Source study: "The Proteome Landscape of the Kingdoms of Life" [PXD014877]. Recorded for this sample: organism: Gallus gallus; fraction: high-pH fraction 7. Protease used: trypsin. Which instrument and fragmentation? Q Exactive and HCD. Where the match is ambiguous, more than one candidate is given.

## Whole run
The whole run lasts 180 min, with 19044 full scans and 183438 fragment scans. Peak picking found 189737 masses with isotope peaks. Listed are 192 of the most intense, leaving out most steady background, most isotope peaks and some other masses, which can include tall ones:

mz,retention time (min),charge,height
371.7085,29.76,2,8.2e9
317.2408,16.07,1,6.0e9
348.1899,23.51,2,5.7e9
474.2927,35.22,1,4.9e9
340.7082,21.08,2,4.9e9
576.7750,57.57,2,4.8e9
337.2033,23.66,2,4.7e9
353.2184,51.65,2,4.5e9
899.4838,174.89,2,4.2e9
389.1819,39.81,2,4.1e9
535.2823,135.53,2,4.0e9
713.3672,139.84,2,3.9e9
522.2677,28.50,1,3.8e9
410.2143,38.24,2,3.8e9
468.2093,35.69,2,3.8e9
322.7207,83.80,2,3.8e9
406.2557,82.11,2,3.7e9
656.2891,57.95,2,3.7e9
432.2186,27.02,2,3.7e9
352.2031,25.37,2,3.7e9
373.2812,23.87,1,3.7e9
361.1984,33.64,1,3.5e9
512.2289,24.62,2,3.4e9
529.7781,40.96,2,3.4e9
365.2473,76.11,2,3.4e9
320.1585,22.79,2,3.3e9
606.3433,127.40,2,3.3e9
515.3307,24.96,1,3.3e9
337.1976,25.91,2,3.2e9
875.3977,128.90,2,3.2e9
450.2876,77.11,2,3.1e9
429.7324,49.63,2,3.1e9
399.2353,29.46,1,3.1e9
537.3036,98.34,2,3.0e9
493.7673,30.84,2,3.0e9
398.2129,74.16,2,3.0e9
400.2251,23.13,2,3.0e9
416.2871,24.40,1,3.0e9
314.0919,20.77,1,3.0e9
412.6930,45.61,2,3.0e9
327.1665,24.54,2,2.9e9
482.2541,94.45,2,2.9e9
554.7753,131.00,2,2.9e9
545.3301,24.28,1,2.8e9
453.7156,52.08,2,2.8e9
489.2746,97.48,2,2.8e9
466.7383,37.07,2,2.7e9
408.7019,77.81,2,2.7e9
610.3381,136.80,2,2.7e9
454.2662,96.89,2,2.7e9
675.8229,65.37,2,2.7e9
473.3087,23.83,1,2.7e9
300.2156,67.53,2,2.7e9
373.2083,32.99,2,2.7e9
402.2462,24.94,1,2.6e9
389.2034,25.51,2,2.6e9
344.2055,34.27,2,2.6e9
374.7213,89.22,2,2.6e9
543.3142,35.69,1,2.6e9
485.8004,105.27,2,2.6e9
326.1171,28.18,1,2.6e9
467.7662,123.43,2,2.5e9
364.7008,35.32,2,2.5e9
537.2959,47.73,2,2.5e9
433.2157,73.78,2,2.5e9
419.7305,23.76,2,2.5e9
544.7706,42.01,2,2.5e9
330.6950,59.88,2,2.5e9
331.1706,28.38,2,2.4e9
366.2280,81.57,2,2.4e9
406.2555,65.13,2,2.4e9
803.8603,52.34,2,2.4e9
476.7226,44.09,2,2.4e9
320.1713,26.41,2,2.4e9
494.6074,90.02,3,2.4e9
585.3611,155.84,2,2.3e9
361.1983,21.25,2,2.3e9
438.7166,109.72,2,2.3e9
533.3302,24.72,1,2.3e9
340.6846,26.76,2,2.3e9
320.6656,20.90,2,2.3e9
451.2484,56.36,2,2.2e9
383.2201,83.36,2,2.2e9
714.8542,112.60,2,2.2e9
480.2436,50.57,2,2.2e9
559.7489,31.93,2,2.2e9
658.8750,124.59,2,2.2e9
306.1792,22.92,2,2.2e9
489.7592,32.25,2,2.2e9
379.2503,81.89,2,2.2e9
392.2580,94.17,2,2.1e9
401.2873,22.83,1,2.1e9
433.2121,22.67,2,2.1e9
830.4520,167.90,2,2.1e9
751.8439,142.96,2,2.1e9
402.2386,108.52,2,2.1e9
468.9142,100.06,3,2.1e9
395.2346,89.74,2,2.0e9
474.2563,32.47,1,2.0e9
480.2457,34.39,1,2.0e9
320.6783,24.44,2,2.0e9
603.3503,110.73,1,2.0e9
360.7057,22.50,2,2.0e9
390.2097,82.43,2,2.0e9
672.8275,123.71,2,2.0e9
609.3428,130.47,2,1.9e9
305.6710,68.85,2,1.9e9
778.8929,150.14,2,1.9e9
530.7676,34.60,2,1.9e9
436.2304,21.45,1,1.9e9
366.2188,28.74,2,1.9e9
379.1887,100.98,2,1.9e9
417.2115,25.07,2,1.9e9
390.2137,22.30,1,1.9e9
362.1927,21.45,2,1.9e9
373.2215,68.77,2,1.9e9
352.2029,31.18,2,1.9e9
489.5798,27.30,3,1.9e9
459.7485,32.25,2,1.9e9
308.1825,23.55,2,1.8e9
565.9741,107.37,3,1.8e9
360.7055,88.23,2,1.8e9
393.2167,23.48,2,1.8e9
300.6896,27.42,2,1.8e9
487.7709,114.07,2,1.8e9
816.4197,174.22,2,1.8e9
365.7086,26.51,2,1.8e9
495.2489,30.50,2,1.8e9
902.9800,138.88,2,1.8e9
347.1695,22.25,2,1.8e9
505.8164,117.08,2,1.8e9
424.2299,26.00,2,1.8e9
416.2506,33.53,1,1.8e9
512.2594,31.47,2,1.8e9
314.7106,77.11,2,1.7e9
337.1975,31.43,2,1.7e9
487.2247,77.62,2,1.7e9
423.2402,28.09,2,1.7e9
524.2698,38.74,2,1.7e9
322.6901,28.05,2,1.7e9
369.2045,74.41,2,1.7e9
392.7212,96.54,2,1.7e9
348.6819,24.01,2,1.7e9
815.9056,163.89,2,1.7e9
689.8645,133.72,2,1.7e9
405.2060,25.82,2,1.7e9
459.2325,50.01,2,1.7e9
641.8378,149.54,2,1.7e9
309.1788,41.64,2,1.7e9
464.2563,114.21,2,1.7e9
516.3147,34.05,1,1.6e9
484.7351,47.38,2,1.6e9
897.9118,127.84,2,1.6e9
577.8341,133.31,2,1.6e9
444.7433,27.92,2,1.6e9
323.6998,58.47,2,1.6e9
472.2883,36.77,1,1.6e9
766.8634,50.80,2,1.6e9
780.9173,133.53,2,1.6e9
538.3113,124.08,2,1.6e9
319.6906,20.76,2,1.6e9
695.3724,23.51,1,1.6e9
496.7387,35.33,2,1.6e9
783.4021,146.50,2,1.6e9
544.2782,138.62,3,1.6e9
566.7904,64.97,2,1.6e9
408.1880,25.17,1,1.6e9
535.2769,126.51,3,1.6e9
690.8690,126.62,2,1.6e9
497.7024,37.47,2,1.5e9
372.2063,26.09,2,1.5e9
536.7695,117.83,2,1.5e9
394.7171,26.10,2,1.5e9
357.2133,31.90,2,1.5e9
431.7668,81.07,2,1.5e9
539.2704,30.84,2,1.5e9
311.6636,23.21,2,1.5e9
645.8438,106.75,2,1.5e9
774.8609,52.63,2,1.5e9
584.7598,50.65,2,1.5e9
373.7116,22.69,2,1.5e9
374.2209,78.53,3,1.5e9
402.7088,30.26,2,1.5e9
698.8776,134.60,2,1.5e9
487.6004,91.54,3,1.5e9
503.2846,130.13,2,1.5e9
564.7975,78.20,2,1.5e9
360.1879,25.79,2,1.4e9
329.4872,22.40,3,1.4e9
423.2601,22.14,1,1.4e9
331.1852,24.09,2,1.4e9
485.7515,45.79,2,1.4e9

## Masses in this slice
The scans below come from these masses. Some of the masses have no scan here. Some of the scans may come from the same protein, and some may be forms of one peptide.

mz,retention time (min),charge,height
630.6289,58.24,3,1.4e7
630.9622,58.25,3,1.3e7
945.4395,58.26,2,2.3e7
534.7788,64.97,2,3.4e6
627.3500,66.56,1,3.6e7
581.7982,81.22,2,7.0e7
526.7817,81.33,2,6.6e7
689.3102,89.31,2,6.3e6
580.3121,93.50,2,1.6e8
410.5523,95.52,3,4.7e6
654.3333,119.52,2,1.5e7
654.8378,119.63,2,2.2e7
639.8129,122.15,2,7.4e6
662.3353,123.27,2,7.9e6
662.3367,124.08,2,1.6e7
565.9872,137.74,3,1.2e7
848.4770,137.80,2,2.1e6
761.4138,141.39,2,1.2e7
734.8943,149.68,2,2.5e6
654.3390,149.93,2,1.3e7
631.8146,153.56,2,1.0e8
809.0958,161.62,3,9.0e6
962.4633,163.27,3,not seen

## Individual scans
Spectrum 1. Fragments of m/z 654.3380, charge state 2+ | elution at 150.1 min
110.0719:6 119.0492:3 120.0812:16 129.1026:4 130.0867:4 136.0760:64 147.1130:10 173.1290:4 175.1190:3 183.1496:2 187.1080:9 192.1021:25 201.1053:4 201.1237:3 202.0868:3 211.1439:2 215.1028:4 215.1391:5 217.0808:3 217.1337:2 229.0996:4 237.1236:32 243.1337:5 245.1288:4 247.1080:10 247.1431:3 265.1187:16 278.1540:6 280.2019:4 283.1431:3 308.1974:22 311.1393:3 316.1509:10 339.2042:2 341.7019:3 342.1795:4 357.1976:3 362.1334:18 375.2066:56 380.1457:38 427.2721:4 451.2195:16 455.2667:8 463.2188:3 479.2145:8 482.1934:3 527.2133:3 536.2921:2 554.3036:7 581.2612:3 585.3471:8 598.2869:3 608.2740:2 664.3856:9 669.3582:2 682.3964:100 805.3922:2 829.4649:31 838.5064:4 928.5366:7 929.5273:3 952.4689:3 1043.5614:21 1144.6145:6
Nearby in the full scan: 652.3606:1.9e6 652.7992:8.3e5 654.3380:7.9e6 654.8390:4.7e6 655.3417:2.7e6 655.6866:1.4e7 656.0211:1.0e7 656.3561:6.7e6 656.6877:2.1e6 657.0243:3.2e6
Peaks accounted for:
* 147.1130 = y1
* 278.1540 = y2
* 375.2066 = y3
* 585.3471 = y5
* 682.3964 = y6
* 341.7019 = y6++
* 829.4649 = y7
* 928.5366 = y8
* 1043.5614 = y9
* 1144.6145 = y10
* 265.1187 = b2
* 380.1457 = b3
* 479.2145 = b4
* 129.1026 = y1-H2O
* 130.0867 = y1-NH3
* 357.1976 = y3-H2O
* 247.1080 = b2-H2O
* 362.1334 = b3-H2O
* 608.2740 = b5-H2O
* 237.1236 = a2
* 451.2195 = a4
* 183.1496 = PI-CO internal
* 187.1080 = DV-CO internal
* 201.1053 = PM-CO internal
* 211.1439 = PI internal
* 215.1028 = DV internal
* 217.0808 = TD internal
* 217.1337 = FP-CO internal
* 229.0996 = PM internal
* 245.1288 = FP internal
* 247.1431 = VF internal
* 308.1974 = PPI internal
* 316.1509 = TDV internal
* 342.1795 = FPP internal
* 455.2667 = FPPI internal
* 463.2188 = TDVF internal
* 536.2921 = PPIPM internal
* 120.0812 = F immonium
* 136.0760 = Y immonium
Match: YTDVFPPIPMK, 99%
From: Nucleolar protein 6 (NOL6, A0A8V0Y6V2)

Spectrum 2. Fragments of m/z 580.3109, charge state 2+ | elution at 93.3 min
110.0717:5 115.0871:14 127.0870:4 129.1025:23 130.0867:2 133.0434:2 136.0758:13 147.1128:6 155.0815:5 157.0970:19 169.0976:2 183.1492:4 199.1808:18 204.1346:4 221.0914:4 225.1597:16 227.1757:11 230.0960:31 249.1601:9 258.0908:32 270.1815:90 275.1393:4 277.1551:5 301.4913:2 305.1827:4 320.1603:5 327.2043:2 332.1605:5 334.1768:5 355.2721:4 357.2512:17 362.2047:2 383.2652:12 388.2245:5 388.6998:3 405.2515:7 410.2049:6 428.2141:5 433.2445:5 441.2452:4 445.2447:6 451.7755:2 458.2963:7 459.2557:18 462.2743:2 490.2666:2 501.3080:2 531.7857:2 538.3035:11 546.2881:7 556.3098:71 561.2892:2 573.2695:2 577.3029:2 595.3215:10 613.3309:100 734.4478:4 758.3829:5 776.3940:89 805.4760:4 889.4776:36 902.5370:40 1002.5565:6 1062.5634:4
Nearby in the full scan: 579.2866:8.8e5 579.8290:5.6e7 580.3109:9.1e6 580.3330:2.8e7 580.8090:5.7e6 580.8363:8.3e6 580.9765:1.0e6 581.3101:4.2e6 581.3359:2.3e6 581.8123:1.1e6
Peaks accounted for:
* 147.1128 = y1
* 357.2512 = y3
* 458.2963 = y4
* 734.4478 = y6
* 805.4760 = y7
* 902.5370 = y8
* 451.7755 = y8++
* 1062.5634 = y9
* 531.7857 = y9++
* 258.0908 = b2
* 129.1025 = y1-H2O
* 130.0867 = y1-NH3
* 230.0960 = a2
* 133.0434 = C(cam) immonium
* 136.0758 = Y immonium
Match: PC[+57.0215]PAYITPLK, 99%
From: Nucleolar protein 6 (NOL6, A0A8V0Y6V2)

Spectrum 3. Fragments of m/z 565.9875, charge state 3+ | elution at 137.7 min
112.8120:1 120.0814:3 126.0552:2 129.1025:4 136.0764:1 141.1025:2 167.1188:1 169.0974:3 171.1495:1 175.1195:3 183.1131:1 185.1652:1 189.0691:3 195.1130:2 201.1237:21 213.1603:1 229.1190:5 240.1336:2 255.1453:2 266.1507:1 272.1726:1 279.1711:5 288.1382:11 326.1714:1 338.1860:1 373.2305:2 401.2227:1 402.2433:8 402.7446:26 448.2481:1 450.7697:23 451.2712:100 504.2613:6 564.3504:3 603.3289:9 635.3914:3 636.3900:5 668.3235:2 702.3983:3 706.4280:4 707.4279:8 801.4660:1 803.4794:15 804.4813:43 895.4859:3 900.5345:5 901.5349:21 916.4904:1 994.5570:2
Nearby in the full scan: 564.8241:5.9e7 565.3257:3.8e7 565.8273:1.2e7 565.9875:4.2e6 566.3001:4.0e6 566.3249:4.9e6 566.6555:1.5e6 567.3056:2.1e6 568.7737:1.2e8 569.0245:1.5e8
Peaks accounted for:
* 175.1195 = y1
* 272.1726 = y2
* 504.2613 = y4
* 603.3289 = y5
* 702.3983 = y6
* 801.4660 = y7
* 916.4904 = y8
* 895.4859 = b8
* 448.2481 = b8++
* 994.5570 = b9
* 255.1453 = y2-NH3
Match: VKPEINVDVVVTMPR, 90%
From: Nucleolar protein 6 (NOL6, A0A8V0Y6V2)

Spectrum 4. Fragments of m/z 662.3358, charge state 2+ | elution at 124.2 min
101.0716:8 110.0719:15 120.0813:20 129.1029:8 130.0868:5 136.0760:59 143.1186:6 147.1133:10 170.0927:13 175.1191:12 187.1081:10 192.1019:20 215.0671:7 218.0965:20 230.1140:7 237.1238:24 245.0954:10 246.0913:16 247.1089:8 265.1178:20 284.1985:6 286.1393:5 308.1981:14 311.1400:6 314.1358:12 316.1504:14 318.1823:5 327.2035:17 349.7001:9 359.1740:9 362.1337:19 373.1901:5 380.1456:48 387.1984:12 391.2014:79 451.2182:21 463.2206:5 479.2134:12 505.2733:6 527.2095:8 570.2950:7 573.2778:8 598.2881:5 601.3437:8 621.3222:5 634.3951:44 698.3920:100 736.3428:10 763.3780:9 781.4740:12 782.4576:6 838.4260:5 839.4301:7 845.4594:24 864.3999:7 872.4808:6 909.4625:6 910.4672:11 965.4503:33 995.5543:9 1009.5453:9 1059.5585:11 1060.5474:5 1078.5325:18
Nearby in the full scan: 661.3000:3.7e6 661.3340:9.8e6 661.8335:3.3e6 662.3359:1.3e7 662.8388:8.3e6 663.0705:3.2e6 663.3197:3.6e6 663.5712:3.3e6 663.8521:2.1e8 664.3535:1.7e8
Against scan 1, the neutral mass is about 16.00 Da heavier. The peaks in common include scan 1's b2, b3, b4 and y1. Shifted by that mass, divided by the ion's charge: that scan's y3 to 391.2014, y5 to 601.3437, y6 to 698.3920, y6++ to 349.7001, y7 to 845.4594.
Peaks accounted for:
* 147.1133 = y1
* 391.2014 = y3
* 601.3437 = y5
* 698.3920 = y6
* 349.7001 = y6++
* 845.4594 = y7
* 1059.5585 = y9
* 265.1178 = b2
* 380.1456 = b3
* 479.2134 = b4
* 129.1029 = y1-H2O
* 130.0868 = y1-NH3
* 327.2035 = y3-CH4SO
* 373.1901 = y3-H2O
* 634.3951 = y6-CH4SO
* 995.5543 = y9-CH4SO
* 247.1089 = b2-H2O
* 362.1337 = b3-H2O
* 237.1238 = a2
* 451.2182 = a4
* 245.0954 = PM[+15.9949] internal
* 308.1981 = PPI internal
* 316.1504 = TDV internal
* 463.2206 = TDVF internal
* 120.0813 = F immonium
* 136.0760 = Y immonium
Match: YTDVFPPIPM[+15.9949]K, 99%
From: Nucleolar protein 6 (NOL6, A0A8V0Y6V2)

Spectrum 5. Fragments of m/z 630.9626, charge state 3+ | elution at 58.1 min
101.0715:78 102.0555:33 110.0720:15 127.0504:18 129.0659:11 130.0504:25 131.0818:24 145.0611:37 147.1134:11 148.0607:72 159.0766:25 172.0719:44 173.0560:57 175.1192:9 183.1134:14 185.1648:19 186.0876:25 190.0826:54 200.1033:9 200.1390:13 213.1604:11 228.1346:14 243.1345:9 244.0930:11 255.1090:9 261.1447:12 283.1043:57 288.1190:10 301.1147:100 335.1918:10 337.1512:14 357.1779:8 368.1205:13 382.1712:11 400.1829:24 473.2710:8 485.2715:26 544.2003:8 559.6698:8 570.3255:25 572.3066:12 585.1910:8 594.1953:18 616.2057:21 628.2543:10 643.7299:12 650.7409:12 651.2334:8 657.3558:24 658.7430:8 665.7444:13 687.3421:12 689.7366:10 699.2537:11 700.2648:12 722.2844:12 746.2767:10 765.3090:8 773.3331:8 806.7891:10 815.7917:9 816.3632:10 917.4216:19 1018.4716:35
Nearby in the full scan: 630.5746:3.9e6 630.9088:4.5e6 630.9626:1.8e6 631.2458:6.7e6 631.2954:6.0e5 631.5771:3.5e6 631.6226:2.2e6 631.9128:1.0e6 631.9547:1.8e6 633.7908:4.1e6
Peaks accounted for:
* 147.1134 = y1
* 485.2715 = y5
* 572.3066 = y6
* 687.3421 = y7
* 816.3632 = y8
* 917.4216 = y9
* 1018.4716 = y10
* 159.0766 = b2
* 288.1190 = b3
* 773.3331 = b8
* 400.1829 = y8-NH3++
* 628.2543 = b7-NH3
* 131.0818 = a2
* 101.0715 = Q immonium
* 102.0555 = E immonium
Match: SAESAAQQVTTEDSPGPSK picked at isotope +1, 99%
From: Replication termination factor 2 (RTF2, Q5ZJN1)

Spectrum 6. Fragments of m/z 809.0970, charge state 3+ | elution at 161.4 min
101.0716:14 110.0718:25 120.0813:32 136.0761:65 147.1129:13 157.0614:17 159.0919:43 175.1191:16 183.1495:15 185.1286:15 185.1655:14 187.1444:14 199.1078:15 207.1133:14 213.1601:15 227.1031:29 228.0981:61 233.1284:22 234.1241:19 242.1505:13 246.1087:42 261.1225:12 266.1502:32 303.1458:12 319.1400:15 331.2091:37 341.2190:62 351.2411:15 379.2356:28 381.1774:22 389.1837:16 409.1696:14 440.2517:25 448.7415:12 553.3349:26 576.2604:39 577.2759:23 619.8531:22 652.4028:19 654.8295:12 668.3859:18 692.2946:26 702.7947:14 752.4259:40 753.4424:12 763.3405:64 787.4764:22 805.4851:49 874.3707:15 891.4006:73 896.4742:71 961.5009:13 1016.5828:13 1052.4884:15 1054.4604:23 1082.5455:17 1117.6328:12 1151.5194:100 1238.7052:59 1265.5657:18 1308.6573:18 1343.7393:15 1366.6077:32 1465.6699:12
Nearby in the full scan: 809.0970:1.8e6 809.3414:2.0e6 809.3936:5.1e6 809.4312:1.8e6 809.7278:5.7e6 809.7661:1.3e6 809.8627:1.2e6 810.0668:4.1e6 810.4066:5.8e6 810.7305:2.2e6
Peaks accounted for:
* 147.1129 = y1
* 341.2190 = y3
* 896.4742 = y8
* 448.7415 = y8++
* 1082.5455 = y9
* 1308.6573 = y11
* 654.8295 = y11++
* 185.1286 = b2
* 805.4851 = b8
* 1016.5828 = b10
* 1117.6328 = b11
* 1343.7393 = b13
* 787.4764 = b8-H2O
* 110.0718 = H immonium
* 159.0919 = W immonium
Match: ALLVAHSLPNTPEWPIDTEPPK, 90%
From: Nucleolar protein 6 (NOL6, A0A8V0Y6V2)

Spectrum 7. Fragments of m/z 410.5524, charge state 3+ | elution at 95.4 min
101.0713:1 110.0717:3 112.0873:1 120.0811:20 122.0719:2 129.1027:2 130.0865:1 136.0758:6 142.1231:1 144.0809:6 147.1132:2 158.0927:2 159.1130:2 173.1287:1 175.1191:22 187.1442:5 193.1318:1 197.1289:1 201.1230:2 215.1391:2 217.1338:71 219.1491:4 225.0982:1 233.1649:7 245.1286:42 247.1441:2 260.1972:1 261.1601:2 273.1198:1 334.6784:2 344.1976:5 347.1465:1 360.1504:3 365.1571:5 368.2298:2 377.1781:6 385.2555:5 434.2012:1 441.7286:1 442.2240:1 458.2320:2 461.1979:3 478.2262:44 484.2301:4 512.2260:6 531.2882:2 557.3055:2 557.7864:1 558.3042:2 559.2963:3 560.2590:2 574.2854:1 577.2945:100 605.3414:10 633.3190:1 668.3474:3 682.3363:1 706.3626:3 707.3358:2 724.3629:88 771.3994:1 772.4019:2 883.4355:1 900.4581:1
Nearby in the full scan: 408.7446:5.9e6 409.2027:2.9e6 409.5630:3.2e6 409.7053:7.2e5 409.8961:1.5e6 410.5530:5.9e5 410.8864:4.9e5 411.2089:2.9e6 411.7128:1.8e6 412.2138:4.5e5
Peaks accounted for: no ion series assigned
Match: none found

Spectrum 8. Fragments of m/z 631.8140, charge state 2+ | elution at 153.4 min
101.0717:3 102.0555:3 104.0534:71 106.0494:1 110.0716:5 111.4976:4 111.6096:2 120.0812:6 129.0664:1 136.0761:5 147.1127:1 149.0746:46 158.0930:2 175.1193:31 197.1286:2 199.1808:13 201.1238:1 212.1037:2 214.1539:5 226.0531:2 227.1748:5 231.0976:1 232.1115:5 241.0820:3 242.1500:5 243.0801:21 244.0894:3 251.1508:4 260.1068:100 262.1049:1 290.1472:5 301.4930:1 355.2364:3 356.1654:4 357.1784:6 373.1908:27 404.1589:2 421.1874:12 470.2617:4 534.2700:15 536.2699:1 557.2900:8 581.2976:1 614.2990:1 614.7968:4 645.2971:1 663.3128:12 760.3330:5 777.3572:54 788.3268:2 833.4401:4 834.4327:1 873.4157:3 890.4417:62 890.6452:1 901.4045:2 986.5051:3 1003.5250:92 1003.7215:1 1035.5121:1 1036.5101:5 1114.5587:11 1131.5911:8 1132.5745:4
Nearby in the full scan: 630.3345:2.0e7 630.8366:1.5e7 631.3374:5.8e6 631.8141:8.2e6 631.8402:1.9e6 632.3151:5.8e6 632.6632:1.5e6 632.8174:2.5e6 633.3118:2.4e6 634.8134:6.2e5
Peaks accounted for:
* 175.1193 = y1
* 290.1472 = y2
* 421.1874 = y3
* 534.2700 = y4
* 663.3128 = y5
* 777.3572 = y6
* 890.4417 = y7
* 1003.5250 = y8
* 1131.5911 = y9
* 260.1068 = b2
* 373.1908 = b3
* 158.0930 = y1-NH3
* 404.1589 = y3-NH3
* 645.2971 = y5-H2O
* 760.3330 = y6-NH3
* 873.4157 = y7-NH3
* 986.5051 = y8-NH3
* 1114.5587 = y9-NH3
* 557.2900 = y9-H2O++
* 243.0801 = b2-NH3
* 356.1654 = b3-NH3
* 232.1115 = a2
* 199.1808 = LL-CO internal
* 214.1539 = QL-CO internal
* 227.1748 = LL internal
* 242.1500 = QL internal
* 355.2364 = QLL internal
* 357.1784 = LNE internal
* 470.2617 = LLNE internal
* 101.0717 = Q immonium
* 102.0555 = E immonium
* 104.0534 = M immonium
Match: MQLLNELMDR, 99%
From: Nucleolar protein 6 (NOL6, A0A8V0Y6V2)

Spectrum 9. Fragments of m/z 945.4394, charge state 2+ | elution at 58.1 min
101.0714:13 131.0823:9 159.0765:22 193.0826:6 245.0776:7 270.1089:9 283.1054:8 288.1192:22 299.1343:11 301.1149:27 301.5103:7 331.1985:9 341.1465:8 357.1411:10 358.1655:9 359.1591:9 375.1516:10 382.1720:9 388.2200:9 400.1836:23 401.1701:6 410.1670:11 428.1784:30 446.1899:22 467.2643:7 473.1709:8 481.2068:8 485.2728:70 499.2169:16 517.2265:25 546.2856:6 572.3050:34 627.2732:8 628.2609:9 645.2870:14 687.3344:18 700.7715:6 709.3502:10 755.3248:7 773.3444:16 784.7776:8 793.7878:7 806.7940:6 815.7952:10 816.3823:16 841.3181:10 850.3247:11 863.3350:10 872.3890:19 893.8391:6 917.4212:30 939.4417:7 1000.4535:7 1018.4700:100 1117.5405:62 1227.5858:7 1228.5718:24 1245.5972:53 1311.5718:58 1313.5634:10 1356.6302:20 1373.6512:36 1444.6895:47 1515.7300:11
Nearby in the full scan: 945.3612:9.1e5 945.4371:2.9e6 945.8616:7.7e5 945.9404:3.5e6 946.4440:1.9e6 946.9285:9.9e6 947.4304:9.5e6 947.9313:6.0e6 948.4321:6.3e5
Peaks accounted for:
* 331.1985 = y3
* 388.2200 = y4
* 485.2728 = y5
* 572.3050 = y6
* 687.3344 = y7
* 816.3823 = y8
* 917.4212 = y9
* 1018.4700 = y10
* 1117.5405 = y11
* 1245.5972 = y12
* 1373.6512 = y13
* 1444.6895 = y14
* 1515.7300 = y15
* 159.0765 = b2
* 288.1192 = b3
* 375.1516 = b4
* 446.1899 = b5
* 517.2265 = b6
* 645.2870 = b7
* 773.3444 = b8
* 467.2643 = y5-H2O
* 1000.4535 = y10-H2O
* 1227.5858 = y12-H2O
* 1228.5718 = y12-NH3
* 1356.6302 = y13-NH3
* 270.1089 = b3-H2O
* 357.1411 = b4-H2O
* 428.1784 = b5-H2O
* 499.2169 = b6-H2O
* 627.2732 = b7-H2O
* 628.2609 = b7-NH3
* 131.0823 = a2
* 245.0776 = ED internal
* 359.1591 = AESA internal
* 101.0714 = Q immonium
Match: SAESAAQQVTTEDSPGPSK, 99%
From: Replication termination factor 2 (RTF2, Q5ZJN1)

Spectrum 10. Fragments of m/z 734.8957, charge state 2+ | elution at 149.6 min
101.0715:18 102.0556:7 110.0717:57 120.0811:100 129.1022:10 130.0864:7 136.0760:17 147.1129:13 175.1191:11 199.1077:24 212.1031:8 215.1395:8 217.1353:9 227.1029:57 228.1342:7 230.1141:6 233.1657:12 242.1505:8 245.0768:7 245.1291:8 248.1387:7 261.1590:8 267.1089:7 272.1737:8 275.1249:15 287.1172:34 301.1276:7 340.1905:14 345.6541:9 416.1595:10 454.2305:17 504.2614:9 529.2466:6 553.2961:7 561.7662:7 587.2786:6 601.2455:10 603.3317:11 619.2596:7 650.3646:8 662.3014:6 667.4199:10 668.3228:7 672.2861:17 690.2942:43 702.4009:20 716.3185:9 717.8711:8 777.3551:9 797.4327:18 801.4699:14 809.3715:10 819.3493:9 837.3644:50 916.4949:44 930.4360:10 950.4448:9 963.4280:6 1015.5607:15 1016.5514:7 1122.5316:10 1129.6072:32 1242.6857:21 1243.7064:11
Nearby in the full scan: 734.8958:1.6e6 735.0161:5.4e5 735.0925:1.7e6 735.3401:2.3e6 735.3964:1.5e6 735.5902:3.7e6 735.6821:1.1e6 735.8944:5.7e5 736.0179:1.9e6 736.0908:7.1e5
Relative to scan 3, this peptide measures about 227.16 Da lighter. Shared peaks include that scan's y1, y2, y4, y5, y6, y7 and y8. Shifted by that mass: that scan's b8 to 668.3228 (b6 here).
Peaks accounted for:
* 175.1191 = y1
* 272.1737 = y2
* 504.2614 = y4
* 603.3317 = y5
* 702.4009 = y6
* 801.4699 = y7
* 916.4949 = y8
* 1015.5607 = y9
* 1129.6072 = y10
* 1242.6857 = y11
* 227.1029 = b2
* 340.1905 = b3
* 454.2305 = b4
* 553.2961 = b5
* 668.3228 = b6
* 199.1077 = a2
* 102.0556 = E immonium
Match: PEINVDVVVTMPR, 99%
From: Nucleolar protein 6 (NOL6, A0A8V0Y6V2)

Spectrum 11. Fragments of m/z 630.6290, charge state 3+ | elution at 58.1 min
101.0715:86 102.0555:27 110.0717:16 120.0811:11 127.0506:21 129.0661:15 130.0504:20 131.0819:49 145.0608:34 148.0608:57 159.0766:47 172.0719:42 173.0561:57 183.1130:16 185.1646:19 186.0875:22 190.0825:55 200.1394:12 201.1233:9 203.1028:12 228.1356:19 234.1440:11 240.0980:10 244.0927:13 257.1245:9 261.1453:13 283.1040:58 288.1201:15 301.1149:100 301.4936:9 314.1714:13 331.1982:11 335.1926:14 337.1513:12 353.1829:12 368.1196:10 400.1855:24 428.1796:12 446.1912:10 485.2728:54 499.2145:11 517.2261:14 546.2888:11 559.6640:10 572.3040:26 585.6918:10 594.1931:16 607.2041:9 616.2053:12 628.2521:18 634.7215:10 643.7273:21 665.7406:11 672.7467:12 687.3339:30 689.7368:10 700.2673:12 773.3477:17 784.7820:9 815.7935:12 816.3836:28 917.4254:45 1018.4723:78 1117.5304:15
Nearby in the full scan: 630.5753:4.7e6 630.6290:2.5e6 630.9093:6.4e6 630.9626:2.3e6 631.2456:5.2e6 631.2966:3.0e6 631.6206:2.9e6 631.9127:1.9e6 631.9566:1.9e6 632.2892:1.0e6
Same neutral mass as scan 9, in a different charge state and at about the same time. Recurring here: that scan's y3, y5, y6, y7, y8, y9, y10 and y11.
Peaks accounted for:
* 234.1440 = y2
* 331.1982 = y3
* 485.2728 = y5
* 572.3040 = y6
* 687.3339 = y7
* 816.3836 = y8
* 917.4254 = y9
* 1018.4723 = y10
* 1117.5304 = y11
* 159.0766 = b2
* 288.1201 = b3
* 446.1912 = b5
* 517.2261 = b6
* 773.3477 = b8
* 314.1714 = y3-NH3
* 428.1796 = b5-H2O
* 499.2145 = b6-H2O
* 628.2521 = b7-NH3
* 131.0819 = a2
* 101.0715 = Q immonium
* 102.0555 = E immonium
Match: SAESAAQQVTTEDSPGPSK, 99%
From: Replication termination factor 2 (RTF2, Q5ZJN1)

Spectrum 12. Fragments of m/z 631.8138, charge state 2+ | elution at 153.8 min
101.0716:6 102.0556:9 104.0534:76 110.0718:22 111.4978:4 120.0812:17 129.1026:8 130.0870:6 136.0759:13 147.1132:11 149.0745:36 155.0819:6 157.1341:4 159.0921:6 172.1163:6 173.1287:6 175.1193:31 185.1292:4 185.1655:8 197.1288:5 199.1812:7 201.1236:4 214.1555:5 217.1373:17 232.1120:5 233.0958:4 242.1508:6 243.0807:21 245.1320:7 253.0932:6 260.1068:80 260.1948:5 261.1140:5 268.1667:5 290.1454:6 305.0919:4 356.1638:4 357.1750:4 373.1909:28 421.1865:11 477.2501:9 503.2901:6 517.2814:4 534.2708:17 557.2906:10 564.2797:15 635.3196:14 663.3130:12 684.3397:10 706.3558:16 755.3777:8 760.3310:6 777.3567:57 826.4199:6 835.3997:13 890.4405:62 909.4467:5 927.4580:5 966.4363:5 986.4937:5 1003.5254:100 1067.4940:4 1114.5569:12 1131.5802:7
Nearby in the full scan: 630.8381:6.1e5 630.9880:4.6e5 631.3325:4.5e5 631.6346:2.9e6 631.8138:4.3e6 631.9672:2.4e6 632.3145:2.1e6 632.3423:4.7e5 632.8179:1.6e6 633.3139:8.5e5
Same precursor as scan 8 and at about the same time. Shared peaks include scan 8's y2, y3, y4, y5, y6, y7, y8 and y9.
Peaks accounted for:
* 175.1193 = y1
* 290.1454 = y2
* 421.1865 = y3
* 534.2708 = y4
* 663.3130 = y5
* 777.3567 = y6
* 890.4405 = y7
* 1003.5254 = y8
* 1131.5802 = y9
* 260.1068 = b2
* 373.1909 = b3
* 760.3310 = y6-NH3
* 986.4937 = y8-NH3
* 1114.5569 = y9-NH3
* 557.2906 = y9-H2O++
* 243.0807 = b2-NH3
* 356.1638 = b3-NH3
* 232.1120 = a2
* 214.1555 = QL-CO internal
* 242.1508 = QL internal
* 357.1750 = LNE internal
* 101.0716 = Q immonium
* 102.0556 = E immonium
* 104.0534 = M immonium
Match: MQLLNELMDR, 99%
From: Nucleolar protein 6 (NOL6, A0A8V0Y6V2)
Probable co-eluting peptide: MLGDPGLAATMEAASGC[+57.0215]IK (3+), giving y1 147.1132, b2 245.1320, y2 260.1948, y4 477.2501, y5 564.2797, y6 635.3196, b7 684.3397, y7 706.3558, b8 755.3777, y8 835.3997, b10 927.4580, y9 966.4363, y10 1067.4940

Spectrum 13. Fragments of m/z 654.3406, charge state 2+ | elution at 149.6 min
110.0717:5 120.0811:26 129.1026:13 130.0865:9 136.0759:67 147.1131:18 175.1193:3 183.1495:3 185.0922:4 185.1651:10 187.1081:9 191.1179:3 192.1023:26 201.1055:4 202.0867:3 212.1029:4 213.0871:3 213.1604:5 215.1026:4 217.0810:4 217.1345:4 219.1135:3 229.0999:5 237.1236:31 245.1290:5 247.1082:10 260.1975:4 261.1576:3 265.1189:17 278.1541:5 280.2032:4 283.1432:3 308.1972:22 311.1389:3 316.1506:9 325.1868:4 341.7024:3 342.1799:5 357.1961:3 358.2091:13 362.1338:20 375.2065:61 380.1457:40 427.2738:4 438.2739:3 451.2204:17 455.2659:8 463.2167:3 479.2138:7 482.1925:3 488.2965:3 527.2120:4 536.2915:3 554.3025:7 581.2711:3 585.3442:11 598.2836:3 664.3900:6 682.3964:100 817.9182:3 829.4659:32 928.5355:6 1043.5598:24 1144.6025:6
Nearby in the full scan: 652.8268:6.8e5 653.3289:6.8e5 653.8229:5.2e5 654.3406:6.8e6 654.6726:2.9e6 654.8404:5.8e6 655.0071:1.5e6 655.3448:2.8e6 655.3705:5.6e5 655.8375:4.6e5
Same precursor as scan 1. Shared peaks include scan 1's y3, y5, y6, y6++, y7, y8, y9 and y10.
Peaks accounted for:
* 147.1131 = y1
* 278.1541 = y2
* 375.2065 = y3
* 585.3442 = y5
* 682.3964 = y6
* 341.7024 = y6++
* 829.4659 = y7
* 928.5355 = y8
* 1043.5598 = y9
* 1144.6025 = y10
* 265.1189 = b2
* 380.1457 = b3
* 479.2138 = b4
* 129.1026 = y1-H2O
* 130.0865 = y1-NH3
* 357.1961 = y3-H2O
* 247.1082 = b2-H2O
* 362.1338 = b3-H2O
* 237.1236 = a2
* 451.2204 = a4
* 187.1081 = DV-CO internal
* 201.1055 = PM-CO internal
* 215.1026 = DV internal
* 217.0810 = TD internal
* 217.1345 = FP-CO internal
* 229.0999 = PM internal
* 245.1290 = FP internal
* 308.1972 = PPI internal
* 316.1506 = TDV internal
* 342.1799 = FPP internal
* 455.2659 = FPPI internal
* 463.2167 = TDVF internal
* 536.2915 = PPIPM internal
* 120.0811 = F immonium
* 136.0759 = Y immonium
Match: YTDVFPPIPMK, 99%
From: Nucleolar protein 6 (NOL6, A0A8V0Y6V2)

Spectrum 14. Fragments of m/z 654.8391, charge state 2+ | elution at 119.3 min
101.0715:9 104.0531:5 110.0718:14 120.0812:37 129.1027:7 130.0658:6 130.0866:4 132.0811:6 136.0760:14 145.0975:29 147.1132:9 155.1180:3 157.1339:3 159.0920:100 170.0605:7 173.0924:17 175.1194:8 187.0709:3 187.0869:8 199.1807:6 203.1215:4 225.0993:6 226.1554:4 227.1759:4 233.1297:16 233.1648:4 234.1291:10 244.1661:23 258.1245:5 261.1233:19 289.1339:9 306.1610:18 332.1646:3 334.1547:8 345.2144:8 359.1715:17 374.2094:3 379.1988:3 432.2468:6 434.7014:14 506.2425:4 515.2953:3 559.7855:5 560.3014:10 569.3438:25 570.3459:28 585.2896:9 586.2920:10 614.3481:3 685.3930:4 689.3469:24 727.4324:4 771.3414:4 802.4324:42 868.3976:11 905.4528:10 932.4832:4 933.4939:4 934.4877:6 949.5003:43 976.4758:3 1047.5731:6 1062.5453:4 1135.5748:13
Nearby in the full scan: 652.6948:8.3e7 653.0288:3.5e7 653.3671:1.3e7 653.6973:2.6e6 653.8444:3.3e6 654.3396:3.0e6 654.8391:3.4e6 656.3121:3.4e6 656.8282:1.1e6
Peaks accounted for:
* 147.1132 = y1
* 244.1661 = y2
* 345.2144 = y3
* 432.2468 = y4
* 560.3014 = y5
* 689.3469 = y6
* 802.4324 = y7
* 949.5003 = y8
* 1135.5748 = y9
* 173.0924 = b2
* 359.1715 = b3
* 506.2425 = b4
* 129.1027 = y1-H2O
* 130.0866 = y1-NH3
* 226.1554 = y2-H2O
* 932.4832 = y8-NH3
* 559.7855 = y9-NH3++
* 145.0975 = a2
* 258.1245 = AW internal
* 306.1610 = WF-CO internal
* 334.1547 = WF internal
* 101.0715 = Q immonium
* 120.0812 = F immonium
* 159.0920 = W immonium
* 933.4939 = y8-NH3 M+1
Match: TAWFLEQSTPK picked at isotope +1, 99%
From: Nucleolar protein 6 (NOL6, A0A8V0Y6V2)

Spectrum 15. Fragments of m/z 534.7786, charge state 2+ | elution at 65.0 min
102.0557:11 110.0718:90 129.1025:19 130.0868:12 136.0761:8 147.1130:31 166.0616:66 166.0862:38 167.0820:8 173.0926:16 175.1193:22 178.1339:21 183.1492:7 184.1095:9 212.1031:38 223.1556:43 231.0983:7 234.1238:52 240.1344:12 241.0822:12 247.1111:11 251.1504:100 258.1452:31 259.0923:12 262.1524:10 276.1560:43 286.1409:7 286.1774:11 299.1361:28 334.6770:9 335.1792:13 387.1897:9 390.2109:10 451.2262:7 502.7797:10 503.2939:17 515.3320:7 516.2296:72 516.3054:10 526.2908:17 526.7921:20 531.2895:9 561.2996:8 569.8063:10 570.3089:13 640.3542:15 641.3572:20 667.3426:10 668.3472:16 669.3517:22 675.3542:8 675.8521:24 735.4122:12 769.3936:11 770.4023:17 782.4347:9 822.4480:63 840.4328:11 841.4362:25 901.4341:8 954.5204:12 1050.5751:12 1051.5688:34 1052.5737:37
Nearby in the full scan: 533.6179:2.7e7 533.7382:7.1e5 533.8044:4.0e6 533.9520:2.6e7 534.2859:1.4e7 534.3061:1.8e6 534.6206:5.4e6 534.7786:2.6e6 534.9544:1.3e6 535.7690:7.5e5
Peaks accounted for:
* 175.1193 = y1
* 515.3320 = y4
* 735.4122 = y6
* 822.4480 = y7
* 247.1111 = b2
* 502.7797 = precursor-CH4SO++
* 136.0761 = Y immonium
Match: VM[+15.9949]SGYQVLR, 90%
From: Nucleolar protein 6 (NOL6, A0A8V0Y6V2)

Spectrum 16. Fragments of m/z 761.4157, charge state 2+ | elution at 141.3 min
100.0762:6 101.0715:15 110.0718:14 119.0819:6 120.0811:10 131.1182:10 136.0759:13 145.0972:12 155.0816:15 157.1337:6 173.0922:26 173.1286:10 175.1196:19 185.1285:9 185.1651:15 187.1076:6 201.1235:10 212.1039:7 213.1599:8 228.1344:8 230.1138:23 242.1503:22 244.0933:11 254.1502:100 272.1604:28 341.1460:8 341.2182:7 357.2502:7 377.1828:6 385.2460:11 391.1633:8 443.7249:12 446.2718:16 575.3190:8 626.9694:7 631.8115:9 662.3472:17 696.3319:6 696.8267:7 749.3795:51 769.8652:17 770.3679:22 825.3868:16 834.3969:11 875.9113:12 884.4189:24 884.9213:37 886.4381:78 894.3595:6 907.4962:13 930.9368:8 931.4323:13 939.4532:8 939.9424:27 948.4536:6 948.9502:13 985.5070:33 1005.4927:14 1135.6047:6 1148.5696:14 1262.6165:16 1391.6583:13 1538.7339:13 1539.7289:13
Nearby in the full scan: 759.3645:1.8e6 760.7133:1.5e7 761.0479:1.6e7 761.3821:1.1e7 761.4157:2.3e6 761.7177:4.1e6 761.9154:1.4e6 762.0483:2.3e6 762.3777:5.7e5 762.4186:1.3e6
Peaks accounted for:
* 907.4962 = y9
* 1135.6047 = y11
* 185.1285 = b2
* 201.1235 = y2-NH3
* 157.1337 = a2
Match: LATTDLSMTGISLAK, 55%; else something else, 45%
From: Nucleolar protein 6 (NOL6, A0A8V0Y6V2), if the peptide is right

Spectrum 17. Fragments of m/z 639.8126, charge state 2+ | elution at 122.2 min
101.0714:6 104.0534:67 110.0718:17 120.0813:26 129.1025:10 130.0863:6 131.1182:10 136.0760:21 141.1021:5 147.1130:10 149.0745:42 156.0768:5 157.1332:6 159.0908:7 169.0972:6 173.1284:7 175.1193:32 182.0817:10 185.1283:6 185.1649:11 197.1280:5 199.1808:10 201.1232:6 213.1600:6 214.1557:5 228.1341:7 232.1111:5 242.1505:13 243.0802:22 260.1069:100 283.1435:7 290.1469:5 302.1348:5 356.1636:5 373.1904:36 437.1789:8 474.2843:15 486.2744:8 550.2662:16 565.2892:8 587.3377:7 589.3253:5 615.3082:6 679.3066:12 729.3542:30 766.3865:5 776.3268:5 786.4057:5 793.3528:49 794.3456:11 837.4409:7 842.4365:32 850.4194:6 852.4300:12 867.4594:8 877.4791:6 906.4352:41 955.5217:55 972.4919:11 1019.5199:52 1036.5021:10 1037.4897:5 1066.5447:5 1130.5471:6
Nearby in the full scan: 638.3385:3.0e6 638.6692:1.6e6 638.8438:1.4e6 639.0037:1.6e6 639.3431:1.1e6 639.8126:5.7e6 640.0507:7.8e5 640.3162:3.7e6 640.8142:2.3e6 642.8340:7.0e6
Compared with scan 8, the neutral mass is about 16.00 Da heavier. Shared peaks include scan 8's b2, b3, y1 and y2. Moved by the same mass: scan 8's y3 to 437.1789, y4 to 550.2662, y5 to 679.3066, y6 to 793.3528, y7 to 906.4352.
Peaks accounted for:
* 175.1193 = y1
* 290.1469 = y2
* 437.1789 = y3
* 550.2662 = y4
* 679.3066 = y5
* 793.3528 = y6
* 906.4352 = y7
* 1019.5199 = y8
* 260.1069 = b2
* 373.1904 = b3
* 486.2744 = b4
* 729.3542 = b6
* 842.4365 = b7
* 615.3082 = y5-CH4SO
* 776.3268 = y6-NH3
* 955.5217 = y8-CH4SO
* 1130.5471 = y9-NH3
* 565.2892 = y9-H2O++
* 243.0802 = b2-NH3
* 356.1636 = b3-NH3
* 232.1111 = a2
* 214.1557 = QL-CO internal
* 228.1341 = LN internal
* 242.1505 = QL internal
* 101.0714 = Q immonium
* 104.0534 = M immonium
Match: MQLLNELM[+15.9949]DR, 99%
From: Nucleolar protein 6 (NOL6, A0A8V0Y6V2)

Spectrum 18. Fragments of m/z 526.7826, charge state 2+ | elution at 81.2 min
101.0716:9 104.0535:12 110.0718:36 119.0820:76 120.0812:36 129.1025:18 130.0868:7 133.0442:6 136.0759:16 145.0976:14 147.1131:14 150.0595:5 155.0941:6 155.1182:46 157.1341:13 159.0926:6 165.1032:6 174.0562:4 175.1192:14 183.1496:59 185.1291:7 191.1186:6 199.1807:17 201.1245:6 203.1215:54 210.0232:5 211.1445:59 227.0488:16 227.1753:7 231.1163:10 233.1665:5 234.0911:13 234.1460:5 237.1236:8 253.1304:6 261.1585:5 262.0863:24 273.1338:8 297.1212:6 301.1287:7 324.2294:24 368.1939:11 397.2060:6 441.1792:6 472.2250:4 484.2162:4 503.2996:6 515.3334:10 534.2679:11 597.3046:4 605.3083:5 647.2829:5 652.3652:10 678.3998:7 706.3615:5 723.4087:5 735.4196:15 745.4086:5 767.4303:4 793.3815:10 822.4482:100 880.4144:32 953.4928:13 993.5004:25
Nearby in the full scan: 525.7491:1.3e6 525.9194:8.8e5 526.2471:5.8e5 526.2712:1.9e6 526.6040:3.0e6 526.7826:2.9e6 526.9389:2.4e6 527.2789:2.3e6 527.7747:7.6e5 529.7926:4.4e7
Relative to scan 15, the neutral mass is about 15.99 Da lighter. Recurring here: that scan's y1, y4, y6 and y7. Moved by the same mass: scan 15's b2 to 231.1163.
Peaks accounted for:
* 175.1192 = y1
* 515.3334 = y4
* 678.3998 = y5
* 735.4196 = y6
* 822.4482 = y7
* 953.4928 = y8
* 231.1163 = b2
* 203.1215 = a2
* 101.0716 = Q immonium
* 104.0535 = M immonium
* 136.0759 = Y immonium
Match: VMSGYQVLR, 99%
From: Nucleolar protein 6 (NOL6, A0A8V0Y6V2)
Probable co-eluting peptide: TC[+57.0215]PIIISSTAHYSK (3+), giving y1 147.1131, y2 234.1460, b2 262.0863, b4 472.2250, y4 534.2679, y5 605.3083, y9 993.5004

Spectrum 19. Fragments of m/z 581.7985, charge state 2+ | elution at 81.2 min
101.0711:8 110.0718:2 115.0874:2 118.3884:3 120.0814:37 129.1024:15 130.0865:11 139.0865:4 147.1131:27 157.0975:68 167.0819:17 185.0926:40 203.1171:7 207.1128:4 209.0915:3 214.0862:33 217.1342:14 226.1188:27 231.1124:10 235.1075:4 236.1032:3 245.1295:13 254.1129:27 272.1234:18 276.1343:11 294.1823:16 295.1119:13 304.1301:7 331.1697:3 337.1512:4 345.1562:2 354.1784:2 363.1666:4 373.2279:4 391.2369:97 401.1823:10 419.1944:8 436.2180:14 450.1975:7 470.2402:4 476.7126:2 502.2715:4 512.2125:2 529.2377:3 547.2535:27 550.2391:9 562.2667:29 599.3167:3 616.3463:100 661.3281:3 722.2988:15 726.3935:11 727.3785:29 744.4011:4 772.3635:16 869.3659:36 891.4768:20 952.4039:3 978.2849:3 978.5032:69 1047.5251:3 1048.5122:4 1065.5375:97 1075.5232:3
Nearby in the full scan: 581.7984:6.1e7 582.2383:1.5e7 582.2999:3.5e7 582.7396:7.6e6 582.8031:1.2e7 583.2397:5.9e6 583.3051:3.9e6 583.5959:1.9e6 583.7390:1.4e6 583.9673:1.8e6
Peaks accounted for:
* 147.1131 = y1
* 294.1823 = y2
* 391.2369 = y3
* 616.3463 = y5
* 744.4011 = y6
* 891.4768 = y7
* 978.5032 = y8
* 1065.5375 = y9
* 185.0926 = b2
* 272.1234 = b3
* 419.1944 = b4
* 547.2535 = b5
* 772.3635 = b7
* 129.1024 = y1-H2O
* 130.0865 = y1-NH3
* 502.2715 = y4-NH3
* 599.3167 = y5-NH3
* 727.3785 = y6-NH3
* 1047.5251 = y9-H2O
* 1048.5122 = y9-NH3
* 167.0819 = b2-H2O
* 254.1129 = b3-H2O
* 401.1823 = b4-H2O
* 529.2377 = b5-H2O
* 157.0975 = a2
* 207.1128 = SF-CO internal
* 217.1342 = PF-CO internal
* 226.1188 = QP internal
* 235.1075 = SF internal
* 245.1295 = PF internal
* 276.1343 = FQ internal
* 345.1562 = SFQ-H2O internal
* 354.1784 = QPQ internal
* 363.1666 = SFQ internal
* 450.1975 = SSFQ internal
* 470.2402 = PQPF internal
* 101.0711 = Q immonium
* 120.0814 = F immonium
Match: PSSFQPQPFK, 99%
From: Nucleolar protein 6 (NOL6, A0A8V0Y6V2)

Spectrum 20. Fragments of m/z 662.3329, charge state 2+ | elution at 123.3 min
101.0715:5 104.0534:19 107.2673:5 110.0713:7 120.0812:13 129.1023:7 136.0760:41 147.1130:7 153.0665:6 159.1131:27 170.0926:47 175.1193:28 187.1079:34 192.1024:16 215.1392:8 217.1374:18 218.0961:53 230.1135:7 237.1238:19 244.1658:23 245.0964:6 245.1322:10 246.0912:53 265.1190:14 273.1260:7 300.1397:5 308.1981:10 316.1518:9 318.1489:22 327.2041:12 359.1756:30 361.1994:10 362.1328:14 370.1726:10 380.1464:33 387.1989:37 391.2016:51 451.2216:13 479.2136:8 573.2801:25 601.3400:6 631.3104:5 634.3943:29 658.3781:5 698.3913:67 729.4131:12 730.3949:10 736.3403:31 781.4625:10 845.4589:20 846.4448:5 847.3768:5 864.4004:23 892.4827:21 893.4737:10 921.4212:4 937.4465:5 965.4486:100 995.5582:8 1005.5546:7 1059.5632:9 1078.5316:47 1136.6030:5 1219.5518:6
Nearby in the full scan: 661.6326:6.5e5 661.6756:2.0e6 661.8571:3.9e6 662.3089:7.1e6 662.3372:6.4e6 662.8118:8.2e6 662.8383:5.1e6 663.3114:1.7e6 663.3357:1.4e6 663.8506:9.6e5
The same precursor as scan 4. The peaks in common include that scan's b3, b4, y1, y3, y5, y6, y7 and y9.
Peaks accounted for:
* 147.1130 = y1
* 391.2016 = y3
* 601.3400 = y5
* 698.3913 = y6
* 845.4589 = y7
* 1059.5632 = y9
* 265.1190 = b2
* 380.1464 = b3
* 479.2136 = b4
* 129.1023 = y1-H2O
* 327.2041 = y3-CH4SO
* 634.3943 = y6-CH4SO
* 781.4625 = y7-CH4SO
* 995.5582 = y9-CH4SO
* 362.1328 = b3-H2O
* 237.1238 = a2
* 451.2216 = a4
* 308.1981 = PPI internal
* 316.1518 = TDV internal
* 104.0534 = M immonium
* 120.0812 = F immonium
* 136.0760 = Y immonium
Match: YTDVFPPIPM[+15.9949]K, 99%
From: Nucleolar protein 6 (NOL6, A0A8V0Y6V2)

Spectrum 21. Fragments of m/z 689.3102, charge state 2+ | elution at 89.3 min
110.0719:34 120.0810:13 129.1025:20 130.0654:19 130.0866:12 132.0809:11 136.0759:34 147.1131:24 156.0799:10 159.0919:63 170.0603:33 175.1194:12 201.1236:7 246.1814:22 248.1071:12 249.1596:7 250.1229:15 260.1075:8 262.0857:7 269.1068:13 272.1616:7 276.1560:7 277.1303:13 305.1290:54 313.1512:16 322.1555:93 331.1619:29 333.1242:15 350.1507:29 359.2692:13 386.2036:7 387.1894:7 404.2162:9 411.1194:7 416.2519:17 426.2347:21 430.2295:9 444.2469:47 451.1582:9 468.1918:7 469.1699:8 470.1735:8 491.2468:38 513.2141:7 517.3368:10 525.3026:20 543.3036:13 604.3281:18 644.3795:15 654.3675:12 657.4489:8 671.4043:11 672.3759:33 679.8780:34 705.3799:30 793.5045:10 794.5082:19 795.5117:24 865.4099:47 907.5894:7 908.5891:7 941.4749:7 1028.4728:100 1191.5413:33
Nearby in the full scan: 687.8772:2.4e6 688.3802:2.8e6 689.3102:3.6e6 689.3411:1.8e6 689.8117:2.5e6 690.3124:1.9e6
Peaks accounted for:
* 147.1131 = y1
* 276.1560 = y2
* 404.2162 = y3
* 491.2468 = y4
* 604.3281 = y5
* 705.3799 = y6
* 865.4099 = y7
* 1028.4728 = y8
* 1191.5413 = y9
* 350.1507 = b2
* 513.2141 = b3
* 129.1025 = y1-H2O
* 130.0866 = y1-NH3
* 386.2036 = y3-H2O
* 387.1894 = y3-NH3
* 322.1555 = a2
* 201.1236 = LS internal
* 262.0857 = C[+57.0215]T internal
* 430.2295 = TLSQ internal
* 136.0759 = Y immonium
* 159.0919 = W immonium
Match: WYYC[+57.0215]TLSQEK, 99%
From: Replication termination factor 2 (RTF2, Q5ZJN1)

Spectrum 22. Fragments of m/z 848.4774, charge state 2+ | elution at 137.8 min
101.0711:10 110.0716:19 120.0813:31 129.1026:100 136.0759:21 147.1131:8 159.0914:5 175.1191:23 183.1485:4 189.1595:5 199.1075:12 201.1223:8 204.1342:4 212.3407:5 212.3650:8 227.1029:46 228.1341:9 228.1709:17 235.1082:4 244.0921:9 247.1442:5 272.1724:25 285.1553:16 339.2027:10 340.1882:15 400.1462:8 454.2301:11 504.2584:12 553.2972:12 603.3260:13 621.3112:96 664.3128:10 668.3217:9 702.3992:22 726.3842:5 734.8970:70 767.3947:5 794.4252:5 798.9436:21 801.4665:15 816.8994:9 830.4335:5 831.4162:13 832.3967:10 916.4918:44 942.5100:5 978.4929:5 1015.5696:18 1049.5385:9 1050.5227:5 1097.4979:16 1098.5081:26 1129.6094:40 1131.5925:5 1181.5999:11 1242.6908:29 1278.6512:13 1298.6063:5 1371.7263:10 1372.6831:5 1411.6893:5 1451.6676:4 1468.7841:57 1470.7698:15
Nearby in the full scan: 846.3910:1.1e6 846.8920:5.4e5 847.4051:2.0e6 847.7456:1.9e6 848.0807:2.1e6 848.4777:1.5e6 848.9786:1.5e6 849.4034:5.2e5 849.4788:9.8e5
Same neutral mass as scan 3, at another charge and at about the same time. Shared peaks include that scan's y1, y2, y4, y5, y6, y7 and y8.
Peaks accounted for:
* 175.1191 = y1
* 272.1724 = y2
* 504.2584 = y4
* 603.3260 = y5
* 702.3992 = y6
* 801.4665 = y7
* 916.4918 = y8
* 1015.5696 = y9
* 1129.6094 = y10
* 1242.6908 = y11
* 1371.7263 = y12
* 1468.7841 = y13
* 734.8970 = y13++
* 798.9436 = y14++
* 228.1709 = b2
* 726.3842 = y13-NH3++
* 340.1882 = PEI internal
* 454.2301 = PEIN internal
* 553.2972 = PEINV internal
* 668.3217 = PEINVD internal
Match: VKPEINVDVVVTMPR, 99%
From: Nucleolar protein 6 (NOL6, A0A8V0Y6V2)

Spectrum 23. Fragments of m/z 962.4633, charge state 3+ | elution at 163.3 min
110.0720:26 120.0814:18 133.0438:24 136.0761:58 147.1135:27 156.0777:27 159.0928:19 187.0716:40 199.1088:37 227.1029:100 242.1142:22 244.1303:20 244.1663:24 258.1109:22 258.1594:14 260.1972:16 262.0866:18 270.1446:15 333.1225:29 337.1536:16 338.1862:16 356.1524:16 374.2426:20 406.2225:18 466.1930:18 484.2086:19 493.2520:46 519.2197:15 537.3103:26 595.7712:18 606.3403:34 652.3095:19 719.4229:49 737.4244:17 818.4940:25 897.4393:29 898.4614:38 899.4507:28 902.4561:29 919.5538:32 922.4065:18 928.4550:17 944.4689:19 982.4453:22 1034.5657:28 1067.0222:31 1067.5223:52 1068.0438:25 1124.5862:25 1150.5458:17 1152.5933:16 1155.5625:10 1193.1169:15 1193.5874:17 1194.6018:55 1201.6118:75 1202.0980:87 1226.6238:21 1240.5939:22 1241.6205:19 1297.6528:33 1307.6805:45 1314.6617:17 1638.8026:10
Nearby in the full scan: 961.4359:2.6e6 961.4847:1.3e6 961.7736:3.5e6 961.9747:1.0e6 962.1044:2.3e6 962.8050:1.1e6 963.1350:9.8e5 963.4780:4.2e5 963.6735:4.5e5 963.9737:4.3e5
Peaks accounted for:
* 156.0777 = y1
* 406.2225 = y3
* 493.2520 = y4
* 606.3403 = y5
* 719.4229 = y6
* 818.4940 = y7
* 919.5538 = y8
* 1034.5657 = y9
* 1194.6018 = y10
* 1307.6805 = y11
* 1067.0222 = y18++
* 1201.6118 = y21++
* 1314.6617 = y23++
* 187.0716 = b2
* 258.1109 = b3
* 484.2086 = b5
* 652.3095 = b7
* 1150.5458 = b11
* 1240.5939 = b23++
* 1193.1169 = y21-NH3++
* 337.1536 = b4-H2O
* 466.1930 = b5-H2O
* 270.1446 = PAT internal
* 338.1862 = LSH internal
* 110.0720 = H immonium
* 133.0438 = C(cam) immonium
* 136.0761 = Y immonium
* 1067.5223 = y18++ M+1
Match: EGAPEPATPHYNNSILC[+57.0215]DTVLLSHLH, 99%
From: Nucleolar protein 6 (NOL6, A0A8V0Y6V2)

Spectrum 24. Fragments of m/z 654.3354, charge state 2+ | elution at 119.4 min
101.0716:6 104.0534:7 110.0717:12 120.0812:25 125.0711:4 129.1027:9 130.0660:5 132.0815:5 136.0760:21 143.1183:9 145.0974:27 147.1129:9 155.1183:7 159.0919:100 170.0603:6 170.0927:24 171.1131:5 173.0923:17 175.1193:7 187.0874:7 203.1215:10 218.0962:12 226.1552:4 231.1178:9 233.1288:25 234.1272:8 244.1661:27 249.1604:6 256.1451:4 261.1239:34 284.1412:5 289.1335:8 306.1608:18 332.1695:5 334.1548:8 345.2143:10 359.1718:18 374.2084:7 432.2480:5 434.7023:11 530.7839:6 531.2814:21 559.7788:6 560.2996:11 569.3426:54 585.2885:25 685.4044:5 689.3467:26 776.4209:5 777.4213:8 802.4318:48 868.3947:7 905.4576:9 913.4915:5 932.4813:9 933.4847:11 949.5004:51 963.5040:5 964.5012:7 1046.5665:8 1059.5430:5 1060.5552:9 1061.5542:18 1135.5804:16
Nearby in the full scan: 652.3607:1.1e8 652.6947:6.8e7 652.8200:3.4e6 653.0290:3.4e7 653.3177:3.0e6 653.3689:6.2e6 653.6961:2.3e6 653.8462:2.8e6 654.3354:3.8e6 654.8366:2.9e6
Peaks accounted for:
* 147.1129 = y1
* 244.1661 = y2
* 345.2143 = y3
* 432.2480 = y4
* 560.2996 = y5
* 689.3467 = y6
* 802.4318 = y7
* 949.5004 = y8
* 1135.5804 = y9
* 173.0923 = b2
* 359.1718 = b3
* 129.1027 = y1-H2O
* 226.1552 = y2-H2O
* 932.4813 = y8-NH3
* 559.7788 = y9-NH3++
* 145.0974 = a2
* 306.1608 = WF-CO internal
* 334.1548 = WF internal
* 101.0716 = Q immonium
* 120.0812 = F immonium
* 159.0919 = W immonium
Match: TAWFLEQSTPK, 99%
From: Nucleolar protein 6 (NOL6, A0A8V0Y6V2)

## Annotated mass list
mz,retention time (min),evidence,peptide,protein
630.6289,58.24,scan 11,SAESAAQQVTTEDSPGPSK,RTF2
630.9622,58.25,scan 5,SAESAAQQVTTEDSPGPSK picked at isotope +1,RTF2
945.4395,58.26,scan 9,SAESAAQQVTTEDSPGPSK,RTF2
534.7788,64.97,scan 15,VM[+15.9949]SGYQVLR,NOL6
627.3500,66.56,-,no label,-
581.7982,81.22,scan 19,PSSFQPQPFK,NOL6
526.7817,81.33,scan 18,VMSGYQVLR,NOL6
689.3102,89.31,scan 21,WYYC[+57.0215]TLSQEK,RTF2
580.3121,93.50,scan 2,PC[+57.0215]PAYITPLK,NOL6
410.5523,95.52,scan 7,no label,-
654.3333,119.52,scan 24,TAWFLEQSTPK,NOL6
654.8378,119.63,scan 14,TAWFLEQSTPK picked at isotope +1,NOL6
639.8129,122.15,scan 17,MQLLNELM[+15.9949]DR,NOL6
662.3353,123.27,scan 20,YTDVFPPIPM[+15.9949]K,NOL6
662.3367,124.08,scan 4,YTDVFPPIPM[+15.9949]K,NOL6
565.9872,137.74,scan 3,VKPEINVDVVVTMPR,NOL6
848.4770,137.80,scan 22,VKPEINVDVVVTMPR,NOL6
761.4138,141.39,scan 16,LATTDLSMTGISLAK (uncertain),"NOL6, if the peptide is right"
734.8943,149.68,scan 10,PEINVDVVVTMPR,NOL6
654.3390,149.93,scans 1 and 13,YTDVFPPIPMK,NOL6
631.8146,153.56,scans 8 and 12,MQLLNELMDR,NOL6
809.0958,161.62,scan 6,ALLVAHSLPNTPEWPIDTEPPK,NOL6
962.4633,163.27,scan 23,EGAPEPATPHYNNSILC[+57.0215]DTVLLSHLH,NOL6

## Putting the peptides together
- Scans 1, 2, 3, 4, 6, 8, 10, 12, 13, 14, 15, 17, 18, 19, 20, 22, 23 and 24: 10 peptides of Nucleolar protein 6 (NOL6, A0A8V0Y6V2). These scans cover residues 250-264, 354-390, 446-454, 567-576, 600-621, 773-783, 805-814 and 1167-1176 of its 1225 residues. Scan 16 may belong here too.
- Scans 5, 9, 11 and 21: 2 peptides of Replication termination factor 2 (RTF2, Q5ZJN1). These scans cover residues 34-43 and 204-222 of its 306 residues.